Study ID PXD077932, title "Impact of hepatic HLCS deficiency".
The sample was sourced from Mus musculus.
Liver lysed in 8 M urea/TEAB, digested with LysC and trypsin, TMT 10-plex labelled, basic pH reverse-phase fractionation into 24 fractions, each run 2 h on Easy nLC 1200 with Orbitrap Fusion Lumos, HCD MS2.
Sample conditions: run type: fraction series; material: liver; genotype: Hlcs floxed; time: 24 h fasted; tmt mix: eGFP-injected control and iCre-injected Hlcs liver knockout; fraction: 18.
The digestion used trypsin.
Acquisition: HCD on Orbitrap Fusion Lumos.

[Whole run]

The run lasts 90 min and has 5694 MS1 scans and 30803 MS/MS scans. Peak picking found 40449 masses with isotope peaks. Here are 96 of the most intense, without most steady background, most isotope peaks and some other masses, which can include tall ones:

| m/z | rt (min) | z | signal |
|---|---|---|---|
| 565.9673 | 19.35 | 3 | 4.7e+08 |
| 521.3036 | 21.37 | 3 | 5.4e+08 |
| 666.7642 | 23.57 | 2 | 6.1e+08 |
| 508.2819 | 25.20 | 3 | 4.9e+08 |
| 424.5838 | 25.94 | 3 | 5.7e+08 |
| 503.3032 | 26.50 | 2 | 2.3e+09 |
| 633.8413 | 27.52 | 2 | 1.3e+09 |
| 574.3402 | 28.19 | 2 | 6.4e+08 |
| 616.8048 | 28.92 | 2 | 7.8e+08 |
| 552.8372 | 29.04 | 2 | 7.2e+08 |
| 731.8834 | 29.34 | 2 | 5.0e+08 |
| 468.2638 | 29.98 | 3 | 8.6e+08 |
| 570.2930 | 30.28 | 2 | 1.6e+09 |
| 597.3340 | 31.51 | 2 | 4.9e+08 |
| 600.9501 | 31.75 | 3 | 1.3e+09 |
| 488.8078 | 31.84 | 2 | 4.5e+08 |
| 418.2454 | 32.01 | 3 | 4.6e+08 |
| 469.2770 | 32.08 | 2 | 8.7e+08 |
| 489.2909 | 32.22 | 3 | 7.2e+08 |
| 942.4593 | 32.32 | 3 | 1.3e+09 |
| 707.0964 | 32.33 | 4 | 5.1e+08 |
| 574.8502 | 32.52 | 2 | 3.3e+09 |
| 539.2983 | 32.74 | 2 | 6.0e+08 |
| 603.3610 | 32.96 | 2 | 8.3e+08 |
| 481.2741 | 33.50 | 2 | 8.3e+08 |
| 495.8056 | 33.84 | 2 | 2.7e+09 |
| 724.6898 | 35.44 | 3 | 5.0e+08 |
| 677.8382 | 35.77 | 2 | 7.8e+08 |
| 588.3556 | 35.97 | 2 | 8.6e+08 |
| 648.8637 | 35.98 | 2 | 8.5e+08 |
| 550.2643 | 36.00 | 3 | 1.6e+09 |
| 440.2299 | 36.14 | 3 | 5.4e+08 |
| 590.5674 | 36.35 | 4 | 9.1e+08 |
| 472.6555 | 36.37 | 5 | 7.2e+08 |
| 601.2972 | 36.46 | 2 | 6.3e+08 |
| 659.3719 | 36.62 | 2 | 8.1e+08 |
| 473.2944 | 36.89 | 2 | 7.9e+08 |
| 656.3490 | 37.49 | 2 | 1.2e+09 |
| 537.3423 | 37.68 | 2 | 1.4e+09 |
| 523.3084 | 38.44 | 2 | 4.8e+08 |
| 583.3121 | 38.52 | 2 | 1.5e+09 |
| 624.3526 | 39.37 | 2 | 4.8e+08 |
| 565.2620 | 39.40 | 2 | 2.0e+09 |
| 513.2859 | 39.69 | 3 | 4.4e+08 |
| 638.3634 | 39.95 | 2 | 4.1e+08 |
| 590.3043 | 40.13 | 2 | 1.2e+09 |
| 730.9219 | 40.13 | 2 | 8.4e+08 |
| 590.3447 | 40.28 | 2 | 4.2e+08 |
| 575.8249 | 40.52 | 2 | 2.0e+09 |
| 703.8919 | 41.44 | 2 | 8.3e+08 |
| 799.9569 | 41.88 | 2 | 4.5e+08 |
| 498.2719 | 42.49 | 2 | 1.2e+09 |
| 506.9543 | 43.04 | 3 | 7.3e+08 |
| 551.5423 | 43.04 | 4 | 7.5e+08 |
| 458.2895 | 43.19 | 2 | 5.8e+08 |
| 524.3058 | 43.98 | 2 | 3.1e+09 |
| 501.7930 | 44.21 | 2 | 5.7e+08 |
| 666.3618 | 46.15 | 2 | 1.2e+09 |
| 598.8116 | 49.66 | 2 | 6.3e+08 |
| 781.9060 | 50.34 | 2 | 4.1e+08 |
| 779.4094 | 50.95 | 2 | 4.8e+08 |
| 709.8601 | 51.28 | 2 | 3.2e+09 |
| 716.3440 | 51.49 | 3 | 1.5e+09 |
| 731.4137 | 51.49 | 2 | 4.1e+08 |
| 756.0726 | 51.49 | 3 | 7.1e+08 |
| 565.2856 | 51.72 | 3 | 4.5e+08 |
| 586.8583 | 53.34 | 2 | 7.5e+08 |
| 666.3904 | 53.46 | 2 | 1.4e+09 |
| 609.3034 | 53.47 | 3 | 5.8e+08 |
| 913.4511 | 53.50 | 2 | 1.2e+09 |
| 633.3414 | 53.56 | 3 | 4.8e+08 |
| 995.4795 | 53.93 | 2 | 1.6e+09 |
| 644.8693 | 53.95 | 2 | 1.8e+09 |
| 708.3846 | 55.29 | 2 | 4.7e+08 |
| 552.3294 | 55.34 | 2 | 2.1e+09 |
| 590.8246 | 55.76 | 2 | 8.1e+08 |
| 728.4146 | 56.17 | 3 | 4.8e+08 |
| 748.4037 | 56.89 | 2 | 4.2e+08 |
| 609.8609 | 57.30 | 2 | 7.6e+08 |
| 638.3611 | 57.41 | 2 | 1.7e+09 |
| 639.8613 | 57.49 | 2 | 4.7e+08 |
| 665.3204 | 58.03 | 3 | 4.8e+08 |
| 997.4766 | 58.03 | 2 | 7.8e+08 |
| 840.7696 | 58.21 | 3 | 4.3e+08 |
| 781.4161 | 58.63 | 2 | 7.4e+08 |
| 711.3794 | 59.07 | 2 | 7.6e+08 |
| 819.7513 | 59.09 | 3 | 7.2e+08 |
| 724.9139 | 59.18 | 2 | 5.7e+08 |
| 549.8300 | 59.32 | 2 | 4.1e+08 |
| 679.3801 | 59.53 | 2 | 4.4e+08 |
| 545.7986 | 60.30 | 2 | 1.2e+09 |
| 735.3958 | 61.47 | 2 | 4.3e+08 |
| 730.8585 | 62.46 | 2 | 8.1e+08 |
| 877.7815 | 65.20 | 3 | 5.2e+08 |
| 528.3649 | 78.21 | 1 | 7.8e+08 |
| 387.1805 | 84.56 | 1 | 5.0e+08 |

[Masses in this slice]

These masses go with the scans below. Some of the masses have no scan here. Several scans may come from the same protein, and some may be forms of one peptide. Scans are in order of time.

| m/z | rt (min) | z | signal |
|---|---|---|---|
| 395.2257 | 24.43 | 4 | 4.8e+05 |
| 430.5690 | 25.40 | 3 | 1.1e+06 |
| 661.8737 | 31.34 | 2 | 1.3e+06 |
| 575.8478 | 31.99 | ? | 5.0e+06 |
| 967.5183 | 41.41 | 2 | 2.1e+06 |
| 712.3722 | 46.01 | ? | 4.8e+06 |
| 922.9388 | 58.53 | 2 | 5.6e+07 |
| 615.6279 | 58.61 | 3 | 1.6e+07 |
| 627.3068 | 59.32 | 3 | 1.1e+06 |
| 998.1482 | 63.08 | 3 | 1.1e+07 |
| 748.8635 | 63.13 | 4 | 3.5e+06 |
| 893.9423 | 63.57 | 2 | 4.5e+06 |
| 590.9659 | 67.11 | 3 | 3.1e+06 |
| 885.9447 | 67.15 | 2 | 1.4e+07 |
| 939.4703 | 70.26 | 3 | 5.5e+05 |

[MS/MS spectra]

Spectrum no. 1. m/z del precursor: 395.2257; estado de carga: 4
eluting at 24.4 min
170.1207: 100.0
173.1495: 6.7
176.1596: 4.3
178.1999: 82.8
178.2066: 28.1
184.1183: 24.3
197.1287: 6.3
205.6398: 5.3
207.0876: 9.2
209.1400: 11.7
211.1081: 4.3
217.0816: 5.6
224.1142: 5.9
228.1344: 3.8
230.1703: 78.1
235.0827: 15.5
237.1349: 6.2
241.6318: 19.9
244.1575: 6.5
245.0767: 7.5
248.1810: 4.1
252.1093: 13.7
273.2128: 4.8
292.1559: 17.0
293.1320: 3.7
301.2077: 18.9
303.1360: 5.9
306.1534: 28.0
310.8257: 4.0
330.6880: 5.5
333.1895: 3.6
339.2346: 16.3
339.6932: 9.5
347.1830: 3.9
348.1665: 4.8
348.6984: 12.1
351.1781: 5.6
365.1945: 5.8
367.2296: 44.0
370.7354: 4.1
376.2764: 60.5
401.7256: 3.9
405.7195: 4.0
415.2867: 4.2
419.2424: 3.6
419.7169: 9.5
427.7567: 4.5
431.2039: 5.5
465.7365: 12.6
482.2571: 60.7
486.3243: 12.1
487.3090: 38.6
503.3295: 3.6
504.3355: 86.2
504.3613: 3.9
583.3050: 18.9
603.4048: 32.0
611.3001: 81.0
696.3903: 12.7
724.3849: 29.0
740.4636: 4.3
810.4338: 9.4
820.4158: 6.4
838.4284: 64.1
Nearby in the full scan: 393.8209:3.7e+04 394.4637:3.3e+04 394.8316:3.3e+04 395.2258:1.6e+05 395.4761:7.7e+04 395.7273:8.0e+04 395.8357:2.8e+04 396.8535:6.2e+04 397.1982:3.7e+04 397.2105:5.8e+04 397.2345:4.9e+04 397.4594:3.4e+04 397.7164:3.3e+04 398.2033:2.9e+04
Peptide matches:
* [TMT6plex]-HDEINHVQK[TMT6plex] [almost certain]
Protein: Histone acetyltransferase KAT8 (Kat8, Q9D1P2)
Fragment ions:
170.1207: 100.0 <n/a>
173.1495: 6.7 <n/a>
176.1596: 4.3 <n/a>
178.1999: 82.8 <n/a>
178.2066: 28.1 <n/a>
184.1183: 24.3 <b1 2+>
197.1287: 6.3 <n/a>
205.6398: 5.3 <n/a>
207.0876: 9.2 <n/a>
209.1400: 11.7 <int. HV-CO>
211.1081: 4.3 <n/a>
217.0816: 5.6 <int. DE-CO>
224.1142: 5.9 <int. NH-CO>
228.1344: 3.8 <int. IN>
230.1703: 78.1 <tag ion>
235.0827: 15.5 <n/a>
237.1349: 6.2 <int. HV>
241.6318: 19.9 <b2 2+>
244.1575: 6.5 <y2-NH3 2+>
245.0767: 7.5 <int. DE>
248.1810: 4.1 <n/a>
252.1093: 13.7 <int. NH>
273.2128: 4.8 <n/a>
292.1559: 17.0 <n/a>
293.1320: 3.7 <n/a>
301.2077: 18.9 <n/a>
303.1360: 5.9 <n/a>
306.1534: 28.0 <b3 2+>
310.8257: 4.0 <n/a>
330.6880: 5.5 <n/a>
333.1895: 3.6 <n/a>
339.2346: 16.3 <a1>
339.6932: 9.5 <n/a>
347.1830: 3.9 <n/a>
348.1665: 4.8 <n/a>
348.6984: 12.1 <n/a>
351.1781: 5.6 <int. NHV>
365.1945: 5.8 <int. INH>
367.2296: 44.0 <b1>
370.7354: 4.1 <y4 2+>
376.2764: 60.5 <y1>
401.7256: 3.9 <n/a>
405.7195: 4.0 <n/a>
415.2867: 4.2 <n/a>
419.2424: 3.6 <y5-NH3 2+>
419.7169: 9.5 <b5 2+>
427.7567: 4.5 <y5 2+>
431.2039: 5.5 <n/a>
465.7365: 12.6 <n/a>
482.2571: 60.7 <b2>
486.3243: 12.1 <y2-H2O>
487.3090: 38.6 <y2-NH3>
503.3295: 3.6 <n/a>
504.3355: 86.2 <y2>
504.3613: 3.9 <n/a>
583.3050: 18.9 <a3>
603.4048: 32.0 <y3>
611.3001: 81.0 <b3>
696.3903: 12.7 <a4>
724.3849: 29.0 <b4>
740.4636: 4.3 <y4>
810.4338: 9.4 <a5>
820.4158: 6.4 <b5-H2O>
838.4284: 64.1 <b5>

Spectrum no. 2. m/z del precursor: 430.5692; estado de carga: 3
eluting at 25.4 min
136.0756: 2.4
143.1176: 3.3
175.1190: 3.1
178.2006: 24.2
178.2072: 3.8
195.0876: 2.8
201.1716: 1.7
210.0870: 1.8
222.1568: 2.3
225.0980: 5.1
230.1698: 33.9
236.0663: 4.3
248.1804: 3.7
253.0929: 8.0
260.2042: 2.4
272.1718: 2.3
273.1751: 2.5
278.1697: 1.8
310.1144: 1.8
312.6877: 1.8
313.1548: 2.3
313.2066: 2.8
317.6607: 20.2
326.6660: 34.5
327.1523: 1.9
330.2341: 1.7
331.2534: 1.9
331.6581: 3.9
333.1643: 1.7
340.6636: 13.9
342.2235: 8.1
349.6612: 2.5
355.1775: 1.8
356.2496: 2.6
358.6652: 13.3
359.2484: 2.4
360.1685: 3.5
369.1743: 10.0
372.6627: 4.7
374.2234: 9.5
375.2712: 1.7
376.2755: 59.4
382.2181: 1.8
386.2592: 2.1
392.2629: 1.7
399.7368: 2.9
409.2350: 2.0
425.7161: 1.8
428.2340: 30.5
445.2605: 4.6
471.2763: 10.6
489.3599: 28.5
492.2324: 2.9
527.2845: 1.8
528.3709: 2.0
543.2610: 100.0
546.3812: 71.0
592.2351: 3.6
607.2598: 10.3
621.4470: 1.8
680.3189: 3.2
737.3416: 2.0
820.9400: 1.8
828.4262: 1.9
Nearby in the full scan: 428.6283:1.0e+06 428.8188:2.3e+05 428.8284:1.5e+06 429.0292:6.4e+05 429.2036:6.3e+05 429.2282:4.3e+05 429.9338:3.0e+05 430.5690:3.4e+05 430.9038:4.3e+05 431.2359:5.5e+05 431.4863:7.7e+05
Peptide matches:
* [TMT6plex]-M[Oxidation]DDHGLK[TMT6plex] [almost certain]
Protein: Zinc finger CCCH-type antiviral protein 1 (Zc3hav1, Q3UPF5)
Fragment ions:
136.0756: 2.4 <n/a>
143.1176: 3.3 <n/a>
175.1190: 3.1 <n/a>
178.2006: 24.2 <n/a>
178.2072: 3.8 <n/a>
195.0876: 2.8 <n/a>
201.1716: 1.7 <n/a>
210.0870: 1.8 <n/a>
222.1568: 2.3 <n/a>
225.0980: 5.1 <n/a>
230.1698: 33.9 <tag ion>
236.0663: 4.3 <n/a>
248.1804: 3.7 <n/a>
253.0929: 8.0 <n/a>
260.2042: 2.4 <n/a>
272.1718: 2.3 <n/a>
273.1751: 2.5 <n/a>
278.1697: 1.8 <n/a>
310.1144: 1.8 <int. DHG>
312.6877: 1.8 <n/a>
313.1548: 2.3 <n/a>
313.2066: 2.8 <n/a>
317.6607: 20.2 <n/a>
326.6660: 34.5 <n/a>
327.1523: 1.9 <n/a>
330.2341: 1.7 <n/a>
331.2534: 1.9 <n/a>
331.6581: 3.9 <n/a>
333.1643: 1.7 <n/a>
340.6636: 13.9 <n/a>
342.2235: 8.1 <y4 2+>
349.6612: 2.5 <n/a>
355.1775: 1.8 <n/a>
356.2496: 2.6 <n/a>
358.6652: 13.3 <n/a>
359.2484: 2.4 <y1-NH3>
360.1685: 3.5 <n/a>
369.1743: 10.0 <n/a>
372.6627: 4.7 <b4 2+>
374.2234: 9.5 <n/a>
375.2712: 1.7 <n/a>
376.2755: 59.4 <y1>
382.2181: 1.8 <n/a>
386.2592: 2.1 <n/a>
392.2629: 1.7 <n/a>
399.7368: 2.9 <y5 2+>
409.2350: 2.0 <precursor-CH4SO 3+>
425.7161: 1.8 <n/a>
428.2340: 30.5 <b2-CH4SO>
445.2605: 4.6 <n/a>
471.2763: 10.6 <n/a>
489.3599: 28.5 <y2>
492.2324: 2.9 <b2>
527.2845: 1.8 <n/a>
528.3709: 2.0 <y3-H2O>
543.2610: 100.0 <b3-CH4SO>
546.3812: 71.0 <y3>
592.2351: 3.6 <n/a>
607.2598: 10.3 <b3>
621.4470: 1.8 <n/a>
680.3189: 3.2 <b4-CH4SO>
737.3416: 2.0 <b5-CH4SO>
820.9400: 1.8 <n/a>
828.4262: 1.9 <n/a>

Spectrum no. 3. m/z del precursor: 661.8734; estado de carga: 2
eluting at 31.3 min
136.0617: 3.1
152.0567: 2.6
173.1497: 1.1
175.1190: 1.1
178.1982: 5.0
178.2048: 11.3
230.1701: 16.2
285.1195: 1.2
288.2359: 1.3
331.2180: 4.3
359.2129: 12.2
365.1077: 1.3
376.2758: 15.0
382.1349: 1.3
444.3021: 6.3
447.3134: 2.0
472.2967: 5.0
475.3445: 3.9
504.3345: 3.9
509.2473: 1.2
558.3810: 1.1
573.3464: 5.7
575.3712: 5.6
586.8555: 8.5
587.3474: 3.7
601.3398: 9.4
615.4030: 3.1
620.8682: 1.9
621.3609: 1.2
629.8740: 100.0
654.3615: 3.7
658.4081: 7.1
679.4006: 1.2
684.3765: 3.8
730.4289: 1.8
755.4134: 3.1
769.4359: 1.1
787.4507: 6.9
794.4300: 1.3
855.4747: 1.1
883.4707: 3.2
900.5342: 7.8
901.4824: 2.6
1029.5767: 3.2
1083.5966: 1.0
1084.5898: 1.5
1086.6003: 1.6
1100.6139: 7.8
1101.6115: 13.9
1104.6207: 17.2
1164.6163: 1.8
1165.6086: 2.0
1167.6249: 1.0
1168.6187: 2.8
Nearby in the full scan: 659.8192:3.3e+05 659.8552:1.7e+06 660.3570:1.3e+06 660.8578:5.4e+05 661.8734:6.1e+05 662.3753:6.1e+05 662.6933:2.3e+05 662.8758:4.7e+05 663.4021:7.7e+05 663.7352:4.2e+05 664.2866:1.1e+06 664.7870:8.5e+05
Peptide matches:
* [TMT6plex]-EIEM[Oxidation]AQK[TMT6plex] [almost certain]
Protein: Focal adhesion kinase 1 (Ptk2, P34152)
Fragment ions:
136.0617: 3.1 <n/a>
152.0567: 2.6 <n/a>
173.1497: 1.1 <n/a>
175.1190: 1.1 <n/a>
178.1982: 5.0 <n/a>
178.2048: 11.3 <n/a>
230.1701: 16.2 <tag ion>
285.1195: 1.2 <n/a>
288.2359: 1.3 <n/a>
331.2180: 4.3 <a1>
359.2129: 12.2 <b1>
365.1077: 1.3 <n/a>
376.2758: 15.0 <y1>
382.1349: 1.3 <n/a>
444.3021: 6.3 <a2>
447.3134: 2.0 <n/a>
472.2967: 5.0 <b2>
475.3445: 3.9 <n/a>
504.3345: 3.9 <y2>
509.2473: 1.2 <n/a>
558.3810: 1.1 <n/a>
573.3464: 5.7 <a3>
575.3712: 5.6 <y3>
586.8555: 8.5 <n/a>
587.3474: 3.7 <n/a>
601.3398: 9.4 <b3>
615.4030: 3.1 <n/a>
620.8682: 1.9 <n/a>
621.3609: 1.2 <n/a>
629.8740: 100.0 <precursor-CH4SO 2+>
654.3615: 3.7 <n/a>
658.4081: 7.1 <y4-CH4SO>
679.4006: 1.2 <n/a>
684.3765: 3.8 <b4-CH4SO>
730.4289: 1.8 <n/a>
755.4134: 3.1 <b5-CH4SO>
769.4359: 1.1 <n/a>
787.4507: 6.9 <y5-CH4SO>
794.4300: 1.3 <n/a>
855.4747: 1.1 <n/a>
883.4707: 3.2 <b6-CH4SO>
900.5342: 7.8 <y6-CH4SO>
901.4824: 2.6 <n/a>
1029.5767: 3.2 <n/a>
1083.5966: 1.0 <n/a>
1084.5898: 1.5 <n/a>
1086.6003: 1.6 <n/a>
1100.6139: 7.8 <n/a>
1101.6115: 13.9 <n/a>
1104.6207: 17.2 <n/a>
1164.6163: 1.8 <n/a>
1165.6086: 2.0 <n/a>
1167.6249: 1.0 <n/a>
1168.6187: 2.8 <n/a>

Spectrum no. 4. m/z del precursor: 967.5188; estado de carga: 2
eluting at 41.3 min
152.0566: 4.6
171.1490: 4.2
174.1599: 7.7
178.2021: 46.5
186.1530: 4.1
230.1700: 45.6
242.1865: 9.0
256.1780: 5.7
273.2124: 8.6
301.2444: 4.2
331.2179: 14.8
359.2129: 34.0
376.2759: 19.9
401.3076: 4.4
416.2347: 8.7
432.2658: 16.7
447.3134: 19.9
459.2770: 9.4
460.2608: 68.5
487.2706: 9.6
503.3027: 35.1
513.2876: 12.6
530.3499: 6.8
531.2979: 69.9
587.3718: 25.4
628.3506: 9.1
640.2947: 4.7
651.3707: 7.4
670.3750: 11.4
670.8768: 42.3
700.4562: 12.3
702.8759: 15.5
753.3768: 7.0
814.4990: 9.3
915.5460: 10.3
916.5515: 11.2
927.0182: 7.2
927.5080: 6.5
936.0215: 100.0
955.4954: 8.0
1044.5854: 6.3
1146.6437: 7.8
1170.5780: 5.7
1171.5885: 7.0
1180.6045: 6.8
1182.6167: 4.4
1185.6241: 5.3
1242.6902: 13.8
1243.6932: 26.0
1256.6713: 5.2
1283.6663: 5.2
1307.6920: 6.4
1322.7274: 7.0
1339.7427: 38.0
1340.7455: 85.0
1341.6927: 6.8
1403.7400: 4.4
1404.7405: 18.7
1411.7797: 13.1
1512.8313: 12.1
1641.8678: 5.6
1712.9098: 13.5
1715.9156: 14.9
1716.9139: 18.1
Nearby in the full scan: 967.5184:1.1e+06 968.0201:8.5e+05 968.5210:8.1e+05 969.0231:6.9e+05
Peptide matches:
* [TMT6plex]-ETAPPTETNLGM[Oxidation]AK[TMT6plex] [almost certain]
Protein: Microtubule-associated protein 4 (Map4, P27546)
Fragment ions:
152.0566: 4.6 <n/a>
171.1490: 4.2 <n/a>
174.1599: 7.7 <n/a>
178.2021: 46.5 <n/a>
186.1530: 4.1 <n/a>
230.1700: 45.6 <tag ion>
242.1865: 9.0 <n/a>
256.1780: 5.7 <n/a>
273.2124: 8.6 <n/a>
301.2444: 4.2 <n/a>
331.2179: 14.8 <a1>
359.2129: 34.0 <b1>
376.2759: 19.9 <y1>
401.3076: 4.4 <n/a>
416.2347: 8.7 <n/a>
432.2658: 16.7 <a2>
447.3134: 19.9 <y2>
459.2770: 9.4 <n/a>
460.2608: 68.5 <b2>
487.2706: 9.6 <n/a>
503.3027: 35.1 <a3>
513.2876: 12.6 <b3-H2O>
530.3499: 6.8 <y3-CH4SO>
531.2979: 69.9 <b3>
587.3718: 25.4 <y4-CH4SO>
628.3506: 9.1 <b4>
640.2947: 4.7 <int. PPTETN>
651.3707: 7.4 <y4>
670.3750: 11.4 <n/a>
670.8768: 42.3 <n/a>
700.4562: 12.3 <y5-CH4SO>
702.8759: 15.5 <n/a>
753.3768: 7.0 <n/a>
814.4990: 9.3 <y6-CH4SO>
915.5460: 10.3 <y7-CH4SO>
916.5515: 11.2 <y7-CH4SO isotope>
927.0182: 7.2 <n/a>
927.5080: 6.5 <n/a>
936.0215: 100.0 <n/a>
955.4954: 8.0 <b7>
1044.5854: 6.3 <y8-CH4SO>
1146.6437: 7.8 <n/a>
1170.5780: 5.7 <b9>
1171.5885: 7.0 <b9 isotope>
1180.6045: 6.8 <n/a>
1182.6167: 4.4 <n/a>
1185.6241: 5.3 <n/a>
1242.6902: 13.8 <y10-CH4SO>
1243.6932: 26.0 <n/a>
1256.6713: 5.2 <n/a>
1283.6663: 5.2 <b10>
1307.6920: 6.4 <n/a>
1322.7274: 7.0 <n/a>
1339.7427: 38.0 <y11-CH4SO>
1340.7455: 85.0 <n/a>
1341.6927: 6.8 <n/a>
1403.7400: 4.4 <y11>
1404.7405: 18.7 <n/a>
1411.7797: 13.1 <n/a>
1512.8313: 12.1 <n/a>
1641.8678: 5.6 <n/a>
1712.9098: 13.5 <n/a>
1715.9156: 14.9 <n/a>
1716.9139: 18.1 <n/a>

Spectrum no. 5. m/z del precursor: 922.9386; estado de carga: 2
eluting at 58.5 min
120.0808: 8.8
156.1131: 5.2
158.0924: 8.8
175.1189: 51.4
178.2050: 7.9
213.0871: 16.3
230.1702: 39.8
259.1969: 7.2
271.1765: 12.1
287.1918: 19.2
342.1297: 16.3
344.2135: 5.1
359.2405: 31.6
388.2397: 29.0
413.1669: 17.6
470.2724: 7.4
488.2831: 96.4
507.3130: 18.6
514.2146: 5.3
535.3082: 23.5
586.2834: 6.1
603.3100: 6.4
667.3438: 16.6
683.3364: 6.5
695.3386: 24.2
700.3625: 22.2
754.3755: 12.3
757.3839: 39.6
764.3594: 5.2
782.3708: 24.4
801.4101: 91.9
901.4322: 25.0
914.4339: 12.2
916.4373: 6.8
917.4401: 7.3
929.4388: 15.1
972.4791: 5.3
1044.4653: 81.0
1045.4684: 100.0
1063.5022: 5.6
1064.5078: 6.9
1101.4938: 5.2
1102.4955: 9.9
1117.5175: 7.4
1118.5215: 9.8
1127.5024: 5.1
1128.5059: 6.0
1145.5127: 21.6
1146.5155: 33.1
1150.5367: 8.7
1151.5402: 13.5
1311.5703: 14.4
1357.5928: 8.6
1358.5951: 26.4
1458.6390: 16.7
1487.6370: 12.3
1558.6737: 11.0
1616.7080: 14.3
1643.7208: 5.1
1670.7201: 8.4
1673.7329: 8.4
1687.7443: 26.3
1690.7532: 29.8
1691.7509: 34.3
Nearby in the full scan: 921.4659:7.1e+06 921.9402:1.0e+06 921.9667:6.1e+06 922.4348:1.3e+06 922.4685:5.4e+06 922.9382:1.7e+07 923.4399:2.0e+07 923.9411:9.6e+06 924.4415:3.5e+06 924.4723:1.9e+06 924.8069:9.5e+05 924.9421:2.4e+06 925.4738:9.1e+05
Peptide matches:
* [TMT6plex]-GTFC[Carbamidomethyl]SFDTPDEAIR [almost certain]
Protein: 4-aminobutyrate aminotransferase, mitochondrial (Abat, P61922)
Fragment ions:
120.0808: 8.8 <immonium F>
156.1131: 5.2 <n/a>
158.0924: 8.8 <y1-NH3>
175.1189: 51.4 <y1>
178.2050: 7.9 <n/a>
213.0871: 16.3 <int. PD>
230.1702: 39.8 <tag ion>
259.1969: 7.2 <a1>
271.1765: 12.1 <y2-NH3>
287.1918: 19.2 <b1>
342.1297: 16.3 <int. PDE>
344.2135: 5.1 <n/a>
359.2405: 31.6 <y3>
388.2397: 29.0 <b2>
413.1669: 17.6 <int. PDEA>
470.2724: 7.4 <y4-H2O>
488.2831: 96.4 <y4>
507.3130: 18.6 <a3>
514.2146: 5.3 <n/a>
535.3082: 23.5 <b3>
586.2834: 6.1 <y5-NH3>
603.3100: 6.4 <y5>
667.3438: 16.6 <a4>
683.3364: 6.5 <y6-NH3>
695.3386: 24.2 <b4>
700.3625: 22.2 <y6>
754.3755: 12.3 <a5>
757.3839: 39.6 <n/a>
764.3594: 5.2 <b5-H2O>
782.3708: 24.4 <b5>
801.4101: 91.9 <y7>
901.4322: 25.0 <n/a>
914.4339: 12.2 <n/a>
916.4373: 6.8 <y8>
917.4401: 7.3 <y8 isotope>
929.4388: 15.1 <b6>
972.4791: 5.3 <n/a>
1044.4653: 81.0 <b7>
1045.4684: 100.0 <b7 isotope>
1063.5022: 5.6 <y9>
1064.5078: 6.9 <y9 isotope>
1101.4938: 5.2 <n/a>
1102.4955: 9.9 <n/a>
1117.5175: 7.4 <a8>
1118.5215: 9.8 <a8 isotope>
1127.5024: 5.1 <b8-H2O>
1128.5059: 6.0 <b8-H2O isotope>
1145.5127: 21.6 <b8>
1146.5155: 33.1 <n/a>
1150.5367: 8.7 <y10>
1151.5402: 13.5 <n/a>
1311.5703: 14.4 <n/a>
1357.5928: 8.6 <b10>
1358.5951: 26.4 <n/a>
1458.6390: 16.7 <n/a>
1487.6370: 12.3 <n/a>
1558.6737: 11.0 <y13>
1616.7080: 14.3 <n/a>
1643.7208: 5.1 <n/a>
1670.7201: 8.4 <n/a>
1673.7329: 8.4 <n/a>
1687.7443: 26.3 <n/a>
1690.7532: 29.8 <n/a>
1691.7509: 34.3 <n/a>

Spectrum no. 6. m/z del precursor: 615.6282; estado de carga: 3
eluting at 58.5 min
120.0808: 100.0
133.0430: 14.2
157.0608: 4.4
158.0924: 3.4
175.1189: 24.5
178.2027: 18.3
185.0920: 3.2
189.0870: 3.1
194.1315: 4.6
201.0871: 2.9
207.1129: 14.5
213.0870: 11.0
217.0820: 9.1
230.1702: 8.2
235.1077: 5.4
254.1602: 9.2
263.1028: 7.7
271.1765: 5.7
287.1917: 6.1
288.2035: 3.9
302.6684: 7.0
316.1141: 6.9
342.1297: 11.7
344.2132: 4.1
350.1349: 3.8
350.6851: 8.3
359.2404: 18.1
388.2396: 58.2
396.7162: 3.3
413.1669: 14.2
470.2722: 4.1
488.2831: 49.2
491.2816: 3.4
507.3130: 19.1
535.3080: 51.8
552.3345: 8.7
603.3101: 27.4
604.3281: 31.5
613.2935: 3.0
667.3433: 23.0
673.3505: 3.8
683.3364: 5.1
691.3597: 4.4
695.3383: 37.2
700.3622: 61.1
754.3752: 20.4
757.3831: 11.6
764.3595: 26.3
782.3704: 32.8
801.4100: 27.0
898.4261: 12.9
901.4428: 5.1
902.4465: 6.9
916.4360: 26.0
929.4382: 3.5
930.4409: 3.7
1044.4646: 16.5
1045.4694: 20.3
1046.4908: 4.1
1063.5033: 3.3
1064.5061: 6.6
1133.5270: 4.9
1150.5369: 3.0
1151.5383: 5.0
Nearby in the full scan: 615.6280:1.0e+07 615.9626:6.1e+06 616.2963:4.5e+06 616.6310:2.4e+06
The same neutral mass as scan 5, in a different charge state and at about the same time. The peaks in common include scan 5's y3, y4, y5, y6, y7, y8, y9 and y10.
Peptide matches:
* [TMT6plex]-GTFC[Carbamidomethyl]SFDTPDEAIR [almost certain]
Protein: 4-aminobutyrate aminotransferase, mitochondrial (Abat, P61922)
Fragment ions:
120.0808: 100.0 <immonium F>
133.0430: 14.2 <immonium C(cam)>
157.0608: 4.4 <n/a>
158.0924: 3.4 <y1-NH3>
175.1189: 24.5 <y1>
178.2027: 18.3 <n/a>
185.0920: 3.2 <int. PD-CO>
189.0870: 3.1 <int. DT-CO>
194.1315: 4.6 <n/a>
201.0871: 2.9 <int. EA>
207.1129: 14.5 <int. SF-CO>
213.0870: 11.0 <int. PD>
217.0820: 9.1 <int. DT>
230.1702: 8.2 <tag ion>
235.1077: 5.4 <int. SF>
254.1602: 9.2 <n/a>
263.1028: 7.7 <int. FD>
271.1765: 5.7 <y2-NH3>
287.1917: 6.1 <b1>
288.2035: 3.9 <y2>
302.6684: 7.0 <n/a>
316.1141: 6.9 <int. DEA>
342.1297: 11.7 <int. PDE>
344.2132: 4.1 <n/a>
350.1349: 3.8 <int. SFD>
350.6851: 8.3 <y6 2+>
359.2404: 18.1 <y3>
388.2396: 58.2 <b2>
396.7162: 3.3 <n/a>
413.1669: 14.2 <int. PDEA>
470.2722: 4.1 <y4-H2O>
488.2831: 49.2 <y4>
491.2816: 3.4 <n/a>
507.3130: 19.1 <a3>
535.3080: 51.8 <b3>
552.3345: 8.7 <n/a>
603.3101: 27.4 <y5>
604.3281: 31.5 <n/a>
613.2935: 3.0 <n/a>
667.3433: 23.0 <a4>
673.3505: 3.8 <n/a>
683.3364: 5.1 <y6-NH3>
691.3597: 4.4 <n/a>
695.3383: 37.2 <b4>
700.3622: 61.1 <y6>
754.3752: 20.4 <a5>
757.3831: 11.6 <n/a>
764.3595: 26.3 <b5-H2O>
782.3704: 32.8 <b5>
801.4100: 27.0 <y7>
898.4261: 12.9 <y8-H2O>
901.4428: 5.1 <a6>
902.4465: 6.9 <n/a>
916.4360: 26.0 <y8>
929.4382: 3.5 <b6>
930.4409: 3.7 <b6 isotope>
1044.4646: 16.5 <b7>
1045.4694: 20.3 <b7 isotope>
1046.4908: 4.1 <n/a>
1063.5033: 3.3 <y9>
1064.5061: 6.6 <n/a>
1133.5270: 4.9 <n/a>
1150.5369: 3.0 <y10>
1151.5383: 5.0 <n/a>

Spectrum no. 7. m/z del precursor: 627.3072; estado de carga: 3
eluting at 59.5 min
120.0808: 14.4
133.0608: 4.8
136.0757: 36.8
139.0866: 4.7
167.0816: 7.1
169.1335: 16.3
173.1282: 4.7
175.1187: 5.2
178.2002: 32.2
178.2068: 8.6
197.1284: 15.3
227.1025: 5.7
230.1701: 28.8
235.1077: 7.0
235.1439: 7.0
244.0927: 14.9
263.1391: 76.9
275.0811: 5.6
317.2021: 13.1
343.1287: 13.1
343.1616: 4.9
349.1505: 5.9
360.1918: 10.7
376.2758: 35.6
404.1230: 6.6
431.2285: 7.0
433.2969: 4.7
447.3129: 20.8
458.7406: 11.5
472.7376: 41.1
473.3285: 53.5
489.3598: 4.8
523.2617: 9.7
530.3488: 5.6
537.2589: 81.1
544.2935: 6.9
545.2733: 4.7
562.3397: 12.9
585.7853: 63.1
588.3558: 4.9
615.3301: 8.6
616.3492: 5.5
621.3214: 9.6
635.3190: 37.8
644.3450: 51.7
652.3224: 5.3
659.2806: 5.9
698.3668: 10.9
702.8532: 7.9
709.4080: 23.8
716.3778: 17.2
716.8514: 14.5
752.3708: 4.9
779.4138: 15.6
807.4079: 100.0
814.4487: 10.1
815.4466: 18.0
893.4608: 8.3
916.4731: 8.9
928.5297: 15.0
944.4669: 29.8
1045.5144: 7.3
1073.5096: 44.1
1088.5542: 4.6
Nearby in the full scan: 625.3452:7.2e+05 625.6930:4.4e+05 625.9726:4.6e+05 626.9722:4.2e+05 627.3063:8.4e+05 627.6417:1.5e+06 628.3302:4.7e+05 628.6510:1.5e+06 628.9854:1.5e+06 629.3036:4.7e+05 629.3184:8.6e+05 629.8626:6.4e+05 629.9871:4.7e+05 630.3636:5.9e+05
Peptide matches:
* [TMT6plex]-SPTEYHEPVYANPF [almost certain]
Protein: Palmdelphin (Palmd, Q9JHU2)
Fragment ions:
120.0808: 14.4 <immonium F>
133.0608: 4.8 <n/a>
136.0757: 36.8 <immonium Y>
139.0866: 4.7 <n/a>
167.0816: 7.1 <n/a>
169.1335: 16.3 <int. PV-CO>
173.1282: 4.7 <n/a>
175.1187: 5.2 <n/a>
178.2002: 32.2 <n/a>
178.2068: 8.6 <n/a>
197.1284: 15.3 <int. PV>
227.1025: 5.7 <int. EP>
230.1701: 28.8 <tag ion>
235.1077: 7.0 <int. YA>
235.1439: 7.0 <n/a>
244.0927: 14.9 <n/a>
263.1391: 76.9 <y2>
275.0811: 5.6 <n/a>
317.2021: 13.1 <b1>
343.1287: 13.1 <n/a>
343.1616: 4.9 <n/a>
349.1505: 5.9 <int. YAN>
360.1918: 10.7 <int. PVY>
376.2758: 35.6 <n/a>
404.1230: 6.6 <n/a>
431.2285: 7.0 <int. PVYA>
433.2969: 4.7 <n/a>
447.3129: 20.8 <n/a>
458.7406: 11.5 <n/a>
472.7376: 41.1 <b6 2+>
473.3285: 53.5 <n/a>
489.3598: 4.8 <n/a>
523.2617: 9.7 <n/a>
530.3488: 5.6 <n/a>
537.2589: 81.1 <b7 2+>
544.2935: 6.9 <n/a>
545.2733: 4.7 <int. PVYAN>
562.3397: 12.9 <n/a>
585.7853: 63.1 <b8 2+>
588.3558: 4.9 <n/a>
615.3301: 8.6 <n/a>
616.3492: 5.5 <a4>
621.3214: 9.6 <n/a>
635.3190: 37.8 <b9 2+>
644.3450: 51.7 <b4>
652.3224: 5.3 <n/a>
659.2806: 5.9 <n/a>
698.3668: 10.9 <n/a>
702.8532: 7.9 <n/a>
709.4080: 23.8 <n/a>
716.3778: 17.2 <n/a>
716.8514: 14.5 <b10 2+>
752.3708: 4.9 <b11 2+>
779.4138: 15.6 <a5>
807.4079: 100.0 <b5>
814.4487: 10.1 <n/a>
815.4466: 18.0 <n/a>
893.4608: 8.3 <n/a>
916.4731: 8.9 <a6>
928.5297: 15.0 <n/a>
944.4669: 29.8 <b6>
1045.5144: 7.3 <a7>
1073.5096: 44.1 <b7>
1088.5542: 4.6 <n/a>

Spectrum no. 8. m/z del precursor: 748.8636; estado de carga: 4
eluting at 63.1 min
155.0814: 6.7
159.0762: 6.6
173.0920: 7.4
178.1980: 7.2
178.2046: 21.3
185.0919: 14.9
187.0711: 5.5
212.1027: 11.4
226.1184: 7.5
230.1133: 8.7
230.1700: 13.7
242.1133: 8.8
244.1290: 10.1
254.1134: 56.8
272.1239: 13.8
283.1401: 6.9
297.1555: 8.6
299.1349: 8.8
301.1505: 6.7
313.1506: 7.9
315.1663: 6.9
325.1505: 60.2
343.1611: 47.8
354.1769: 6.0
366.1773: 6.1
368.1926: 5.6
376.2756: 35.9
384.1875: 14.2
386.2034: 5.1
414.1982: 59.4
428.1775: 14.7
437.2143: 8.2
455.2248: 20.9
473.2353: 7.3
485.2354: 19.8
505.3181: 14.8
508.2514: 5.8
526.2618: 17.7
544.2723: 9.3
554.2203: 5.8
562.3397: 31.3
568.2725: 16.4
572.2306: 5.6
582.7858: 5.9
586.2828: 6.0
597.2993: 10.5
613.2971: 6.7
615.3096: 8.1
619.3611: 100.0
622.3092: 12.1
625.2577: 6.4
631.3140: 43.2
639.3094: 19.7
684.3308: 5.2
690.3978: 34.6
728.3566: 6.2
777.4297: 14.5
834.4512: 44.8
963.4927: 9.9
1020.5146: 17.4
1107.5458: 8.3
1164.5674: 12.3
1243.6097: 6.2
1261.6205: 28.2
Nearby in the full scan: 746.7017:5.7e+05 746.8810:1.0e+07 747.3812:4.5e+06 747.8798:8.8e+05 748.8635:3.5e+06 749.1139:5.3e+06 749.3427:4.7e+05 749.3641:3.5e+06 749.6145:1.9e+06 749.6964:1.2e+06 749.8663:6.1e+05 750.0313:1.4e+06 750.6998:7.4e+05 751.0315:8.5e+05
Peptide matches:
* [Acetyl]-AASAAATAAASAATAASAASGSPGSGEGSAGGEK[TMT6plex] [almost certain]
Protein: Transcription intermediary factor 1-beta (Trim28, Q62318)
Fragment ions:
155.0814: 6.7 <int. PG>
159.0762: 6.6 <int. AS>
173.0920: 7.4 <int. AT>
178.1980: 7.2 <n/a>
178.2046: 21.3 <n/a>
185.0919: 14.9 <b2>
187.0711: 5.5 <int. GE>
212.1027: 11.4 <int. ASA-H2O>
226.1184: 7.5 <n/a>
230.1133: 8.7 <int. ASA>
230.1700: 13.7 <tag ion>
242.1133: 8.8 <int. GSP>
244.1290: 10.1 <a3>
254.1134: 56.8 <b3-H2O>
272.1239: 13.8 <b3>
283.1401: 6.9 <n/a>
297.1555: 8.6 <n/a>
299.1349: 8.8 <int. GSPG>
301.1505: 6.7 <int. ASAA>
313.1506: 7.9 <n/a>
315.1663: 6.9 <a4>
325.1505: 60.2 <b4-H2O>
343.1611: 47.8 <b4>
354.1769: 6.0 <n/a>
366.1773: 6.1 <n/a>
368.1926: 5.6 <n/a>
376.2756: 35.9 <y1>
384.1875: 14.2 <n/a>
386.2034: 5.1 <a5>
414.1982: 59.4 <b5>
428.1775: 14.7 <int. PGSGE>
437.2143: 8.2 <n/a>
455.2248: 20.9 <n/a>
473.2353: 7.3 <n/a>
485.2354: 19.8 <b6>
505.3181: 14.8 <y2>
508.2514: 5.8 <n/a>
526.2618: 17.7 <n/a>
544.2723: 9.3 <n/a>
554.2203: 5.8 <n/a>
562.3397: 31.3 <y3>
568.2725: 16.4 <b7-H2O>
572.2306: 5.6 <n/a>
582.7858: 5.9 <y11 2+>
586.2828: 6.0 <b7>
597.2993: 10.5 <n/a>
613.2971: 6.7 <n/a>
615.3096: 8.1 <n/a>
619.3611: 100.0 <y4>
622.3092: 12.1 <y12-H2O 2+>
625.2577: 6.4 <n/a>
631.3140: 43.2 <y12 2+>
639.3094: 19.7 <b8-H2O>
684.3308: 5.2 <n/a>
690.3978: 34.6 <y5>
728.3566: 6.2 <b9>
777.4297: 14.5 <y6>
834.4512: 44.8 <y7>
963.4927: 9.9 <y8>
1020.5146: 17.4 <y9>
1107.5458: 8.3 <y10>
1164.5674: 12.3 <y11>
1243.6097: 6.2 <y12-H2O>
1261.6205: 28.2 <y12>

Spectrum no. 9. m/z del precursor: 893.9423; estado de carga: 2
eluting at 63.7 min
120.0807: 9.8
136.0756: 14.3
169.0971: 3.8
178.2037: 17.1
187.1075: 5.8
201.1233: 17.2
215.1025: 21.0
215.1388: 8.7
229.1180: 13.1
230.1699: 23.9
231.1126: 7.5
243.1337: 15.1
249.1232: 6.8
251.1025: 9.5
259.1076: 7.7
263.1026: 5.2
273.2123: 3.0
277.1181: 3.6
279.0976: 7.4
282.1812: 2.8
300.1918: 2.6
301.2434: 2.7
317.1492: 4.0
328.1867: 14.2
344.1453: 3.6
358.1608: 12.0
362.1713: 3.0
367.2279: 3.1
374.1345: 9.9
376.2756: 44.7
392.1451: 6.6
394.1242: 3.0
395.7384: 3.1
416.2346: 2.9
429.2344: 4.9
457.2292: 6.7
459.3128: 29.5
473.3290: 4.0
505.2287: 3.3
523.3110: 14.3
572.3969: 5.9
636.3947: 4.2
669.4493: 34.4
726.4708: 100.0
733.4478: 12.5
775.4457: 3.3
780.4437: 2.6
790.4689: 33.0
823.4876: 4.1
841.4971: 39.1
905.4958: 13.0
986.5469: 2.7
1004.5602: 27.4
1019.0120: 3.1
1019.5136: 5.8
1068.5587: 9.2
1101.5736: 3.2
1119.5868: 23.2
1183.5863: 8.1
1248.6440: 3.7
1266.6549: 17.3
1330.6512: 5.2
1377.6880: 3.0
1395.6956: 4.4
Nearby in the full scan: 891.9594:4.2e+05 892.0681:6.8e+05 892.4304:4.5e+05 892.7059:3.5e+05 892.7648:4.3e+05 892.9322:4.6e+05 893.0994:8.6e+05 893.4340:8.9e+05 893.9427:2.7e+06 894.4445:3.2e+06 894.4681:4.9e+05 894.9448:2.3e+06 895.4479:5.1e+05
Peptide matches:
* VDIEFDYDGPLM[Oxidation]K[TMT6plex] [almost certain]
Protein: 4-aminobutyrate aminotransferase, mitochondrial (Abat, P61922)
Fragment ions:
120.0807: 9.8 <immonium F>
136.0756: 14.3 <immonium Y>
169.0971: 3.8 <n/a>
178.2037: 17.1 <n/a>
187.1075: 5.8 <a2>
201.1233: 17.2 <n/a>
215.1025: 21.0 <b2>
215.1388: 8.7 <n/a>
229.1180: 13.1 <n/a>
230.1699: 23.9 <tag ion>
231.1126: 7.5 <n/a>
243.1337: 15.1 <n/a>
249.1232: 6.8 <n/a>
251.1025: 9.5 <n/a>
259.1076: 7.7 <n/a>
263.1026: 5.2 <n/a>
273.2123: 3.0 <n/a>
277.1181: 3.6 <n/a>
279.0976: 7.4 <n/a>
282.1812: 2.8 <n/a>
300.1918: 2.6 <a3>
301.2434: 2.7 <n/a>
317.1492: 4.0 <n/a>
328.1867: 14.2 <b3>
344.1453: 3.6 <n/a>
358.1608: 12.0 <int. DIE>
362.1713: 3.0 <n/a>
367.2279: 3.1 <n/a>
374.1345: 9.9 <int. EFD-H2O>
376.2756: 44.7 <y1>
392.1451: 6.6 <int. EFD>
394.1242: 3.0 <int. DYD>
395.7384: 3.1 <n/a>
416.2346: 2.9 <n/a>
429.2344: 4.9 <a4>
457.2292: 6.7 <b4>
459.3128: 29.5 <y2-CH4SO>
473.3290: 4.0 <n/a>
505.2287: 3.3 <int. DIEF>
523.3110: 14.3 <y2>
572.3969: 5.9 <y3-CH4SO>
636.3947: 4.2 <y3>
669.4493: 34.4 <y4-CH4SO>
726.4708: 100.0 <y5-CH4SO>
733.4478: 12.5 <y4>
775.4457: 3.3 <n/a>
780.4437: 2.6 <n/a>
790.4689: 33.0 <y5>
823.4876: 4.1 <n/a>
841.4971: 39.1 <y6-CH4SO>
905.4958: 13.0 <y6>
986.5469: 2.7 <n/a>
1004.5602: 27.4 <y7-CH4SO>
1019.0120: 3.1 <n/a>
1019.5136: 5.8 <n/a>
1068.5587: 9.2 <y7>
1101.5736: 3.2 <n/a>
1119.5868: 23.2 <y8-CH4SO>
1183.5863: 8.1 <y8>
1248.6440: 3.7 <n/a>
1266.6549: 17.3 <y9-CH4SO>
1330.6512: 5.2 <y9>
1377.6880: 3.0 <n/a>
1395.6956: 4.4 <y10-CH4SO>

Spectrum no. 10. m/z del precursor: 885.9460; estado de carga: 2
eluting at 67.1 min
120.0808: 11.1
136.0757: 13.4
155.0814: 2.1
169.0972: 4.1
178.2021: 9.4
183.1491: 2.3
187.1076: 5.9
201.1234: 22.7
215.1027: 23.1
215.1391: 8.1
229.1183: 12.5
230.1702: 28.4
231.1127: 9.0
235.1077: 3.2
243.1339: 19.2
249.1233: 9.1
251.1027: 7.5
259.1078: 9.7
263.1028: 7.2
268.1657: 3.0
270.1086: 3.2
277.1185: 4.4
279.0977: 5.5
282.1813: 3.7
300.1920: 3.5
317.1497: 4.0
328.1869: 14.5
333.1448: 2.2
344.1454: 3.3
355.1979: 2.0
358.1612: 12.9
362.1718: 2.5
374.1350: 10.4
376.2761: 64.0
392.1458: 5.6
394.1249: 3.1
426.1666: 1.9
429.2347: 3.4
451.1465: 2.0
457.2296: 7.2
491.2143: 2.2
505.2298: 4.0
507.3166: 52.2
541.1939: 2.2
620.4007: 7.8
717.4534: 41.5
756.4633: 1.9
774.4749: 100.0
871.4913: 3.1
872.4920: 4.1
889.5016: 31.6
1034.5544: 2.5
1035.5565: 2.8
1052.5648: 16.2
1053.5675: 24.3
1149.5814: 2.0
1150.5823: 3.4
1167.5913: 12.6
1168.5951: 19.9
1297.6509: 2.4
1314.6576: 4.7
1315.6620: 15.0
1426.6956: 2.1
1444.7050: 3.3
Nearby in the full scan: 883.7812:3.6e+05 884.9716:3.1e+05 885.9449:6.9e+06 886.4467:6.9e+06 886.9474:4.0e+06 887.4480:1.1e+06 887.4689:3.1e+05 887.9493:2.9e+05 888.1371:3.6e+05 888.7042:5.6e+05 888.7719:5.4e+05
Relative to scan 9, the neutral mass is about 15.99 Da lighter. The peaks in common include that scan's b2, b3, b4 and y1. Shifted by that mass: that scan's y2 to 507.3166, y3 to 620.4007, y4 to 717.4534, y5 to 774.4749, y6 to 889.5016.
Peptide matches:
* VDIEFDYDGPLMK[TMT6plex] [almost certain]
Protein: 4-aminobutyrate aminotransferase, mitochondrial (Abat, P61922)
Fragment ions:
120.0808: 11.1 <immonium F>
136.0757: 13.4 <immonium Y>
155.0814: 2.1 <int. GP>
169.0972: 4.1 <n/a>
178.2021: 9.4 <n/a>
183.1491: 2.3 <n/a>
187.1076: 5.9 <a2>
201.1234: 22.7 <int. DI-CO>
215.1027: 23.1 <b2>
215.1391: 8.1 <int. IE-CO>
229.1183: 12.5 <int. DI>
230.1702: 28.4 <tag ion>
231.1127: 9.0 <n/a>
235.1077: 3.2 <int. FD-CO>
243.1339: 19.2 <int. IE>
249.1233: 9.1 <int. EF-CO>
251.1027: 7.5 <int. DY-CO>
259.1078: 9.7 <int. EF-H2O>
263.1028: 7.2 <int. FD>
268.1657: 3.0 <int. GPL>
270.1086: 3.2 <int. DGP>
277.1185: 4.4 <int. EF>
279.0977: 5.5 <int. DY>
282.1813: 3.7 <n/a>
300.1920: 3.5 <a3>
317.1497: 4.0 <n/a>
328.1869: 14.5 <b3>
333.1448: 2.2 <n/a>
344.1454: 3.3 <n/a>
355.1979: 2.0 <n/a>
358.1612: 12.9 <int. DIE>
362.1718: 2.5 <n/a>
374.1350: 10.4 <int. EFD-H2O>
376.2761: 64.0 <y1>
392.1458: 5.6 <int. EFD>
394.1249: 3.1 <int. DYD>
426.1666: 1.9 <int. FDY>
429.2347: 3.4 <a4>
451.1465: 2.0 <int. DYDG>
457.2296: 7.2 <b4>
491.2143: 2.2 <n/a>
505.2298: 4.0 <int. DIEF>
507.3166: 52.2 <y2>
541.1939: 2.2 <int. FDYD>
620.4007: 7.8 <y3>
717.4534: 41.5 <y4>
756.4633: 1.9 <n/a>
774.4749: 100.0 <y5>
871.4913: 3.1 <y6-H2O>
872.4920: 4.1 <n/a>
889.5016: 31.6 <y6>
1034.5544: 2.5 <y7-H2O>
1035.5565: 2.8 <y7-H2O isotope>
1052.5648: 16.2 <y7>
1053.5675: 24.3 <n/a>
1149.5814: 2.0 <y8-H2O>
1150.5823: 3.4 <n/a>
1167.5913: 12.6 <y8>
1168.5951: 19.9 <n/a>
1297.6509: 2.4 <n/a>
1314.6576: 4.7 <y9>
1315.6620: 15.0 <n/a>
1426.6956: 2.1 <n/a>
1444.7050: 3.3 <n/a>

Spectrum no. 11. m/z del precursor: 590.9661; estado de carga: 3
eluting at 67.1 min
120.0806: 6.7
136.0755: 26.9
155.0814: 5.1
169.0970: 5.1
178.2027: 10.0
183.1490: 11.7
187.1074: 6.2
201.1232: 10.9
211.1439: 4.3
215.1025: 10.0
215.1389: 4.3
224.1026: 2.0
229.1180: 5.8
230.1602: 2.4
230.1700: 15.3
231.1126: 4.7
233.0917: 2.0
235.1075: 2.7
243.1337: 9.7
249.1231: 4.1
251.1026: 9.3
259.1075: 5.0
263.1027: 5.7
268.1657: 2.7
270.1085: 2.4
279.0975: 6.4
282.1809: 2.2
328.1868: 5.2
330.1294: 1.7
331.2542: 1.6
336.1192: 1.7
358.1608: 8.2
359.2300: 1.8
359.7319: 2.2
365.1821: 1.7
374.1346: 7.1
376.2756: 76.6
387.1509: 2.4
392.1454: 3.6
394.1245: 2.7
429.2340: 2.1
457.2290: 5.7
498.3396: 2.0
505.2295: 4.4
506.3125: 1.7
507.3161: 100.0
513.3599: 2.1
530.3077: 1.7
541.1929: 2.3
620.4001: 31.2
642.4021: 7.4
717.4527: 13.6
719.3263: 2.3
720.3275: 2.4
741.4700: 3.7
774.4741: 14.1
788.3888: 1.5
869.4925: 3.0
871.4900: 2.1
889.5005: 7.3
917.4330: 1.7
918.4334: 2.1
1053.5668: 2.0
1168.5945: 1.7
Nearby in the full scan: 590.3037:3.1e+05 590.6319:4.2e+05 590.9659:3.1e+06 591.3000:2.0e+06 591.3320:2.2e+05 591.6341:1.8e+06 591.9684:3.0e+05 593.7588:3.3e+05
The same neutral mass as scan 10, in a different charge state and at about the same time. The peaks in common include that scan's b3, b4, y1, y2, y3, y4, y5 and y6.
Peptide matches:
* VDIEFDYDGPLMK[TMT6plex] [almost certain]
Protein: 4-aminobutyrate aminotransferase, mitochondrial (Abat, P61922)
Fragment ions:
120.0806: 6.7 <immonium F>
136.0755: 26.9 <immonium Y>
155.0814: 5.1 <int. GP>
169.0970: 5.1 <n/a>
178.2027: 10.0 <n/a>
183.1490: 11.7 <int. PL-CO>
187.1074: 6.2 <a2>
201.1232: 10.9 <int. DI-CO>
211.1439: 4.3 <int. PL>
215.1025: 10.0 <b2>
215.1389: 4.3 <int. IE-CO>
224.1026: 2.0 <n/a>
229.1180: 5.8 <int. DI>
230.1602: 2.4 <n/a>
230.1700: 15.3 <tag ion>
231.1126: 4.7 <n/a>
233.0917: 2.0 <n/a>
235.1075: 2.7 <int. FD-CO>
243.1337: 9.7 <int. IE>
249.1231: 4.1 <n/a>
251.1026: 9.3 <int. DY-CO>
259.1075: 5.0 <n/a>
263.1027: 5.7 <int. FD>
268.1657: 2.7 <int. GPL>
270.1085: 2.4 <int. DGP>
279.0975: 6.4 <int. DY>
282.1809: 2.2 <n/a>
328.1868: 5.2 <b3>
330.1294: 1.7 <n/a>
331.2542: 1.6 <n/a>
336.1192: 1.7 <int. YDG>
358.1608: 8.2 <int. DIE>
359.2300: 1.8 <y4 2+>
359.7319: 2.2 <n/a>
365.1821: 1.7 <n/a>
374.1346: 7.1 <int. EFD-H2O>
376.2756: 76.6 <y1>
387.1509: 2.4 <n/a>
392.1454: 3.6 <int. EFD>
394.1245: 2.7 <int. DYD>
429.2340: 2.1 <a4>
457.2290: 5.7 <b4>
498.3396: 2.0 <n/a>
505.2295: 4.4 <int. DIEF>
506.3125: 1.7 <n/a>
507.3161: 100.0 <y2>
513.3599: 2.1 <n/a>
530.3077: 1.7 <n/a>
541.1929: 2.3 <int. FDYD>
620.4001: 31.2 <y3>
642.4021: 7.4 <n/a>
717.4527: 13.6 <y4>
719.3263: 2.3 <b6>
720.3275: 2.4 <n/a>
741.4700: 3.7 <n/a>
774.4741: 14.1 <y5>
788.3888: 1.5 <n/a>
869.4925: 3.0 <n/a>
871.4900: 2.1 <y6-H2O>
889.5005: 7.3 <y6>
917.4330: 1.7 <n/a>
918.4334: 2.1 <n/a>
1053.5668: 2.0 <n/a>
1168.5945: 1.7 <n/a>

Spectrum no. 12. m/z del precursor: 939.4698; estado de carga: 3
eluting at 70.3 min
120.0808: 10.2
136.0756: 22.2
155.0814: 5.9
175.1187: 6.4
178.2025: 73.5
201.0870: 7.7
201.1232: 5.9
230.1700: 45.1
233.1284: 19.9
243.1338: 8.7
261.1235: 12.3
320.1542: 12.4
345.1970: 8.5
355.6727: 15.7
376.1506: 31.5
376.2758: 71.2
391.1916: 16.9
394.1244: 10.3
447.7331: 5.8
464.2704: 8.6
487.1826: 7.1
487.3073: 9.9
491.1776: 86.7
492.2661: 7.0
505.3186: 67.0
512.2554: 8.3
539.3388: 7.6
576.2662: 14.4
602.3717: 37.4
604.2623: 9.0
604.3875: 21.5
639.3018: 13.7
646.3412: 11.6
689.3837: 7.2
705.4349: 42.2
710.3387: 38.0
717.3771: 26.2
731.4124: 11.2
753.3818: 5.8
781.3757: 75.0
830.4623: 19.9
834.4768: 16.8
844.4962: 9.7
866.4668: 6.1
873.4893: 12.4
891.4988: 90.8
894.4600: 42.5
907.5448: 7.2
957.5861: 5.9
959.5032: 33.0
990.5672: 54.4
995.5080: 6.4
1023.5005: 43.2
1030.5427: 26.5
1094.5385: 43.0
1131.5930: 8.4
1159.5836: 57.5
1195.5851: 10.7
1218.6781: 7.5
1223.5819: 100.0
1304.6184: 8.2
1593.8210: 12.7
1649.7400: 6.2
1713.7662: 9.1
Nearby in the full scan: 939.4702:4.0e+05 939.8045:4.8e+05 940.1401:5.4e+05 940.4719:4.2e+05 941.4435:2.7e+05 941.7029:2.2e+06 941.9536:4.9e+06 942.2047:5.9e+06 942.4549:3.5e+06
Peptide matches:
* [TMT6plex]-DFM[Oxidation]AALEAEPYDDIVGETVEK[TMT6plex] [almost certain]
Protein: Microtubule-associated protein 4 (Map4, P27546)
Fragment ions:
120.0808: 10.2 <immonium F>
136.0756: 22.2 <immonium Y>
155.0814: 5.9 <n/a>
175.1187: 6.4 <n/a>
178.2025: 73.5 <n/a>
201.0870: 7.7 <int. EA>
201.1232: 5.9 <int. TV>
230.1700: 45.1 <tag ion>
233.1284: 19.9 <int. PY-CO>
243.1338: 8.7 <int. LE>
261.1235: 12.3 <int. PY>
320.1542: 12.4 <n/a>
345.1970: 8.5 <b1>
355.6727: 15.7 <n/a>
376.1506: 31.5 <int. PYD>
376.2758: 71.2 <y1>
391.1916: 16.9 <n/a>
394.1244: 10.3 <int. YDD>
447.7331: 5.8 <n/a>
464.2704: 8.6 <a2>
487.1826: 7.1 <n/a>
487.3073: 9.9 <y2-H2O>
491.1776: 86.7 <int. PYDD>
492.2661: 7.0 <b2>
505.3186: 67.0 <y2>
512.2554: 8.3 <n/a>
539.3388: 7.6 <n/a>
576.2662: 14.4 <n/a>
602.3717: 37.4 <n/a>
604.2623: 9.0 <int. PYDDI>
604.3875: 21.5 <y3>
639.3018: 13.7 <b3>
646.3412: 11.6 <b4-CH4SO>
689.3837: 7.2 <n/a>
705.4349: 42.2 <y4>
710.3387: 38.0 <b4>
717.3771: 26.2 <b5-CH4SO>
731.4124: 11.2 <n/a>
753.3818: 5.8 <a5>
781.3757: 75.0 <b5>
830.4623: 19.9 <b6-CH4SO>
834.4768: 16.8 <y5>
844.4962: 9.7 <n/a>
866.4668: 6.1 <a6>
873.4893: 12.4 <y6-H2O>
891.4988: 90.8 <y6>
894.4600: 42.5 <b6>
907.5448: 7.2 <n/a>
957.5861: 5.9 <n/a>
959.5032: 33.0 <b7-CH4SO>
990.5672: 54.4 <y7>
995.5080: 6.4 <a7>
1023.5005: 43.2 <b7>
1030.5427: 26.5 <b8-CH4SO>
1094.5385: 43.0 <b8>
1131.5930: 8.4 <n/a>
1159.5836: 57.5 <b9-CH4SO>
1195.5851: 10.7 <a9>
1218.6781: 7.5 <y9>
1223.5819: 100.0 <b9>
1304.6184: 8.2 <n/a>
1593.8210: 12.7 <y12>
1649.7400: 6.2 <n/a>
1713.7662: 9.1 <b13>

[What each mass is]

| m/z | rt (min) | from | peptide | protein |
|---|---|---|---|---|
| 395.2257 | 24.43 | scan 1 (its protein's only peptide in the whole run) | [TMT6plex]-HDEINHVQK[TMT6plex] | Kat8 (rests on one peptide) |
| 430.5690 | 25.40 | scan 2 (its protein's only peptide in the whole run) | [TMT6plex]-M[Oxidation]DDHGLK[TMT6plex] | Zc3hav1 (rests on one peptide) |
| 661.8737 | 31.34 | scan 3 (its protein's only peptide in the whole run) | [TMT6plex]-EIEM[Oxidation]AQK[TMT6plex] | Ptk2 (rests on one peptide) |
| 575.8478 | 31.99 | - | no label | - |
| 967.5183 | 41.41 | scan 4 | [TMT6plex]-ETAPPTETNLGM[Oxidation]AK[TMT6plex] | Map4 |
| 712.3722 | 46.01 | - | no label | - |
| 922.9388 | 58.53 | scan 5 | [TMT6plex]-GTFC[Carbamidomethyl]SFDTPDEAIR | Abat |
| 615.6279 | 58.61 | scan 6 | [TMT6plex]-GTFC[Carbamidomethyl]SFDTPDEAIR | Abat |
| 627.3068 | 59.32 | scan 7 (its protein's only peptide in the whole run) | [TMT6plex]-SPTEYHEPVYANPF | Palmd (rests on one peptide) |
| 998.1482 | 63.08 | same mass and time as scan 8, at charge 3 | [Acetyl]-AASAAATAAASAATAASAASGSPGSGEGSAGGEK[TMT6plex] | Trim28 |
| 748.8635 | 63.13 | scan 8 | [Acetyl]-AASAAATAAASAATAASAASGSPGSGEGSAGGEK[TMT6plex] | Trim28 |
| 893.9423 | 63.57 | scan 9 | VDIEFDYDGPLM[Oxidation]K[TMT6plex] | Abat |
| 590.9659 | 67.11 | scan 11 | VDIEFDYDGPLMK[TMT6plex] | Abat |
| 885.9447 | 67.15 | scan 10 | VDIEFDYDGPLMK[TMT6plex] | Abat |
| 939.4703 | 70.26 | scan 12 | [TMT6plex]-DFM[Oxidation]AALEAEPYDDIVGETVEK[TMT6plex] | Map4 |

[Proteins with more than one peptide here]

- Scans 4 and 12: 2 peptides of Microtubule-associated protein 4 (Map4, P27546). These scans cover residues 24-44 and 459-472 of its 1125 residues.
- Scans 5, 6, 9, 10 and 11: 2 peptides of 4-aminobutyrate aminotransferase, mitochondrial (Abat, P61922). These scans cover residues 35-47 and 437-450 of its 500 residues.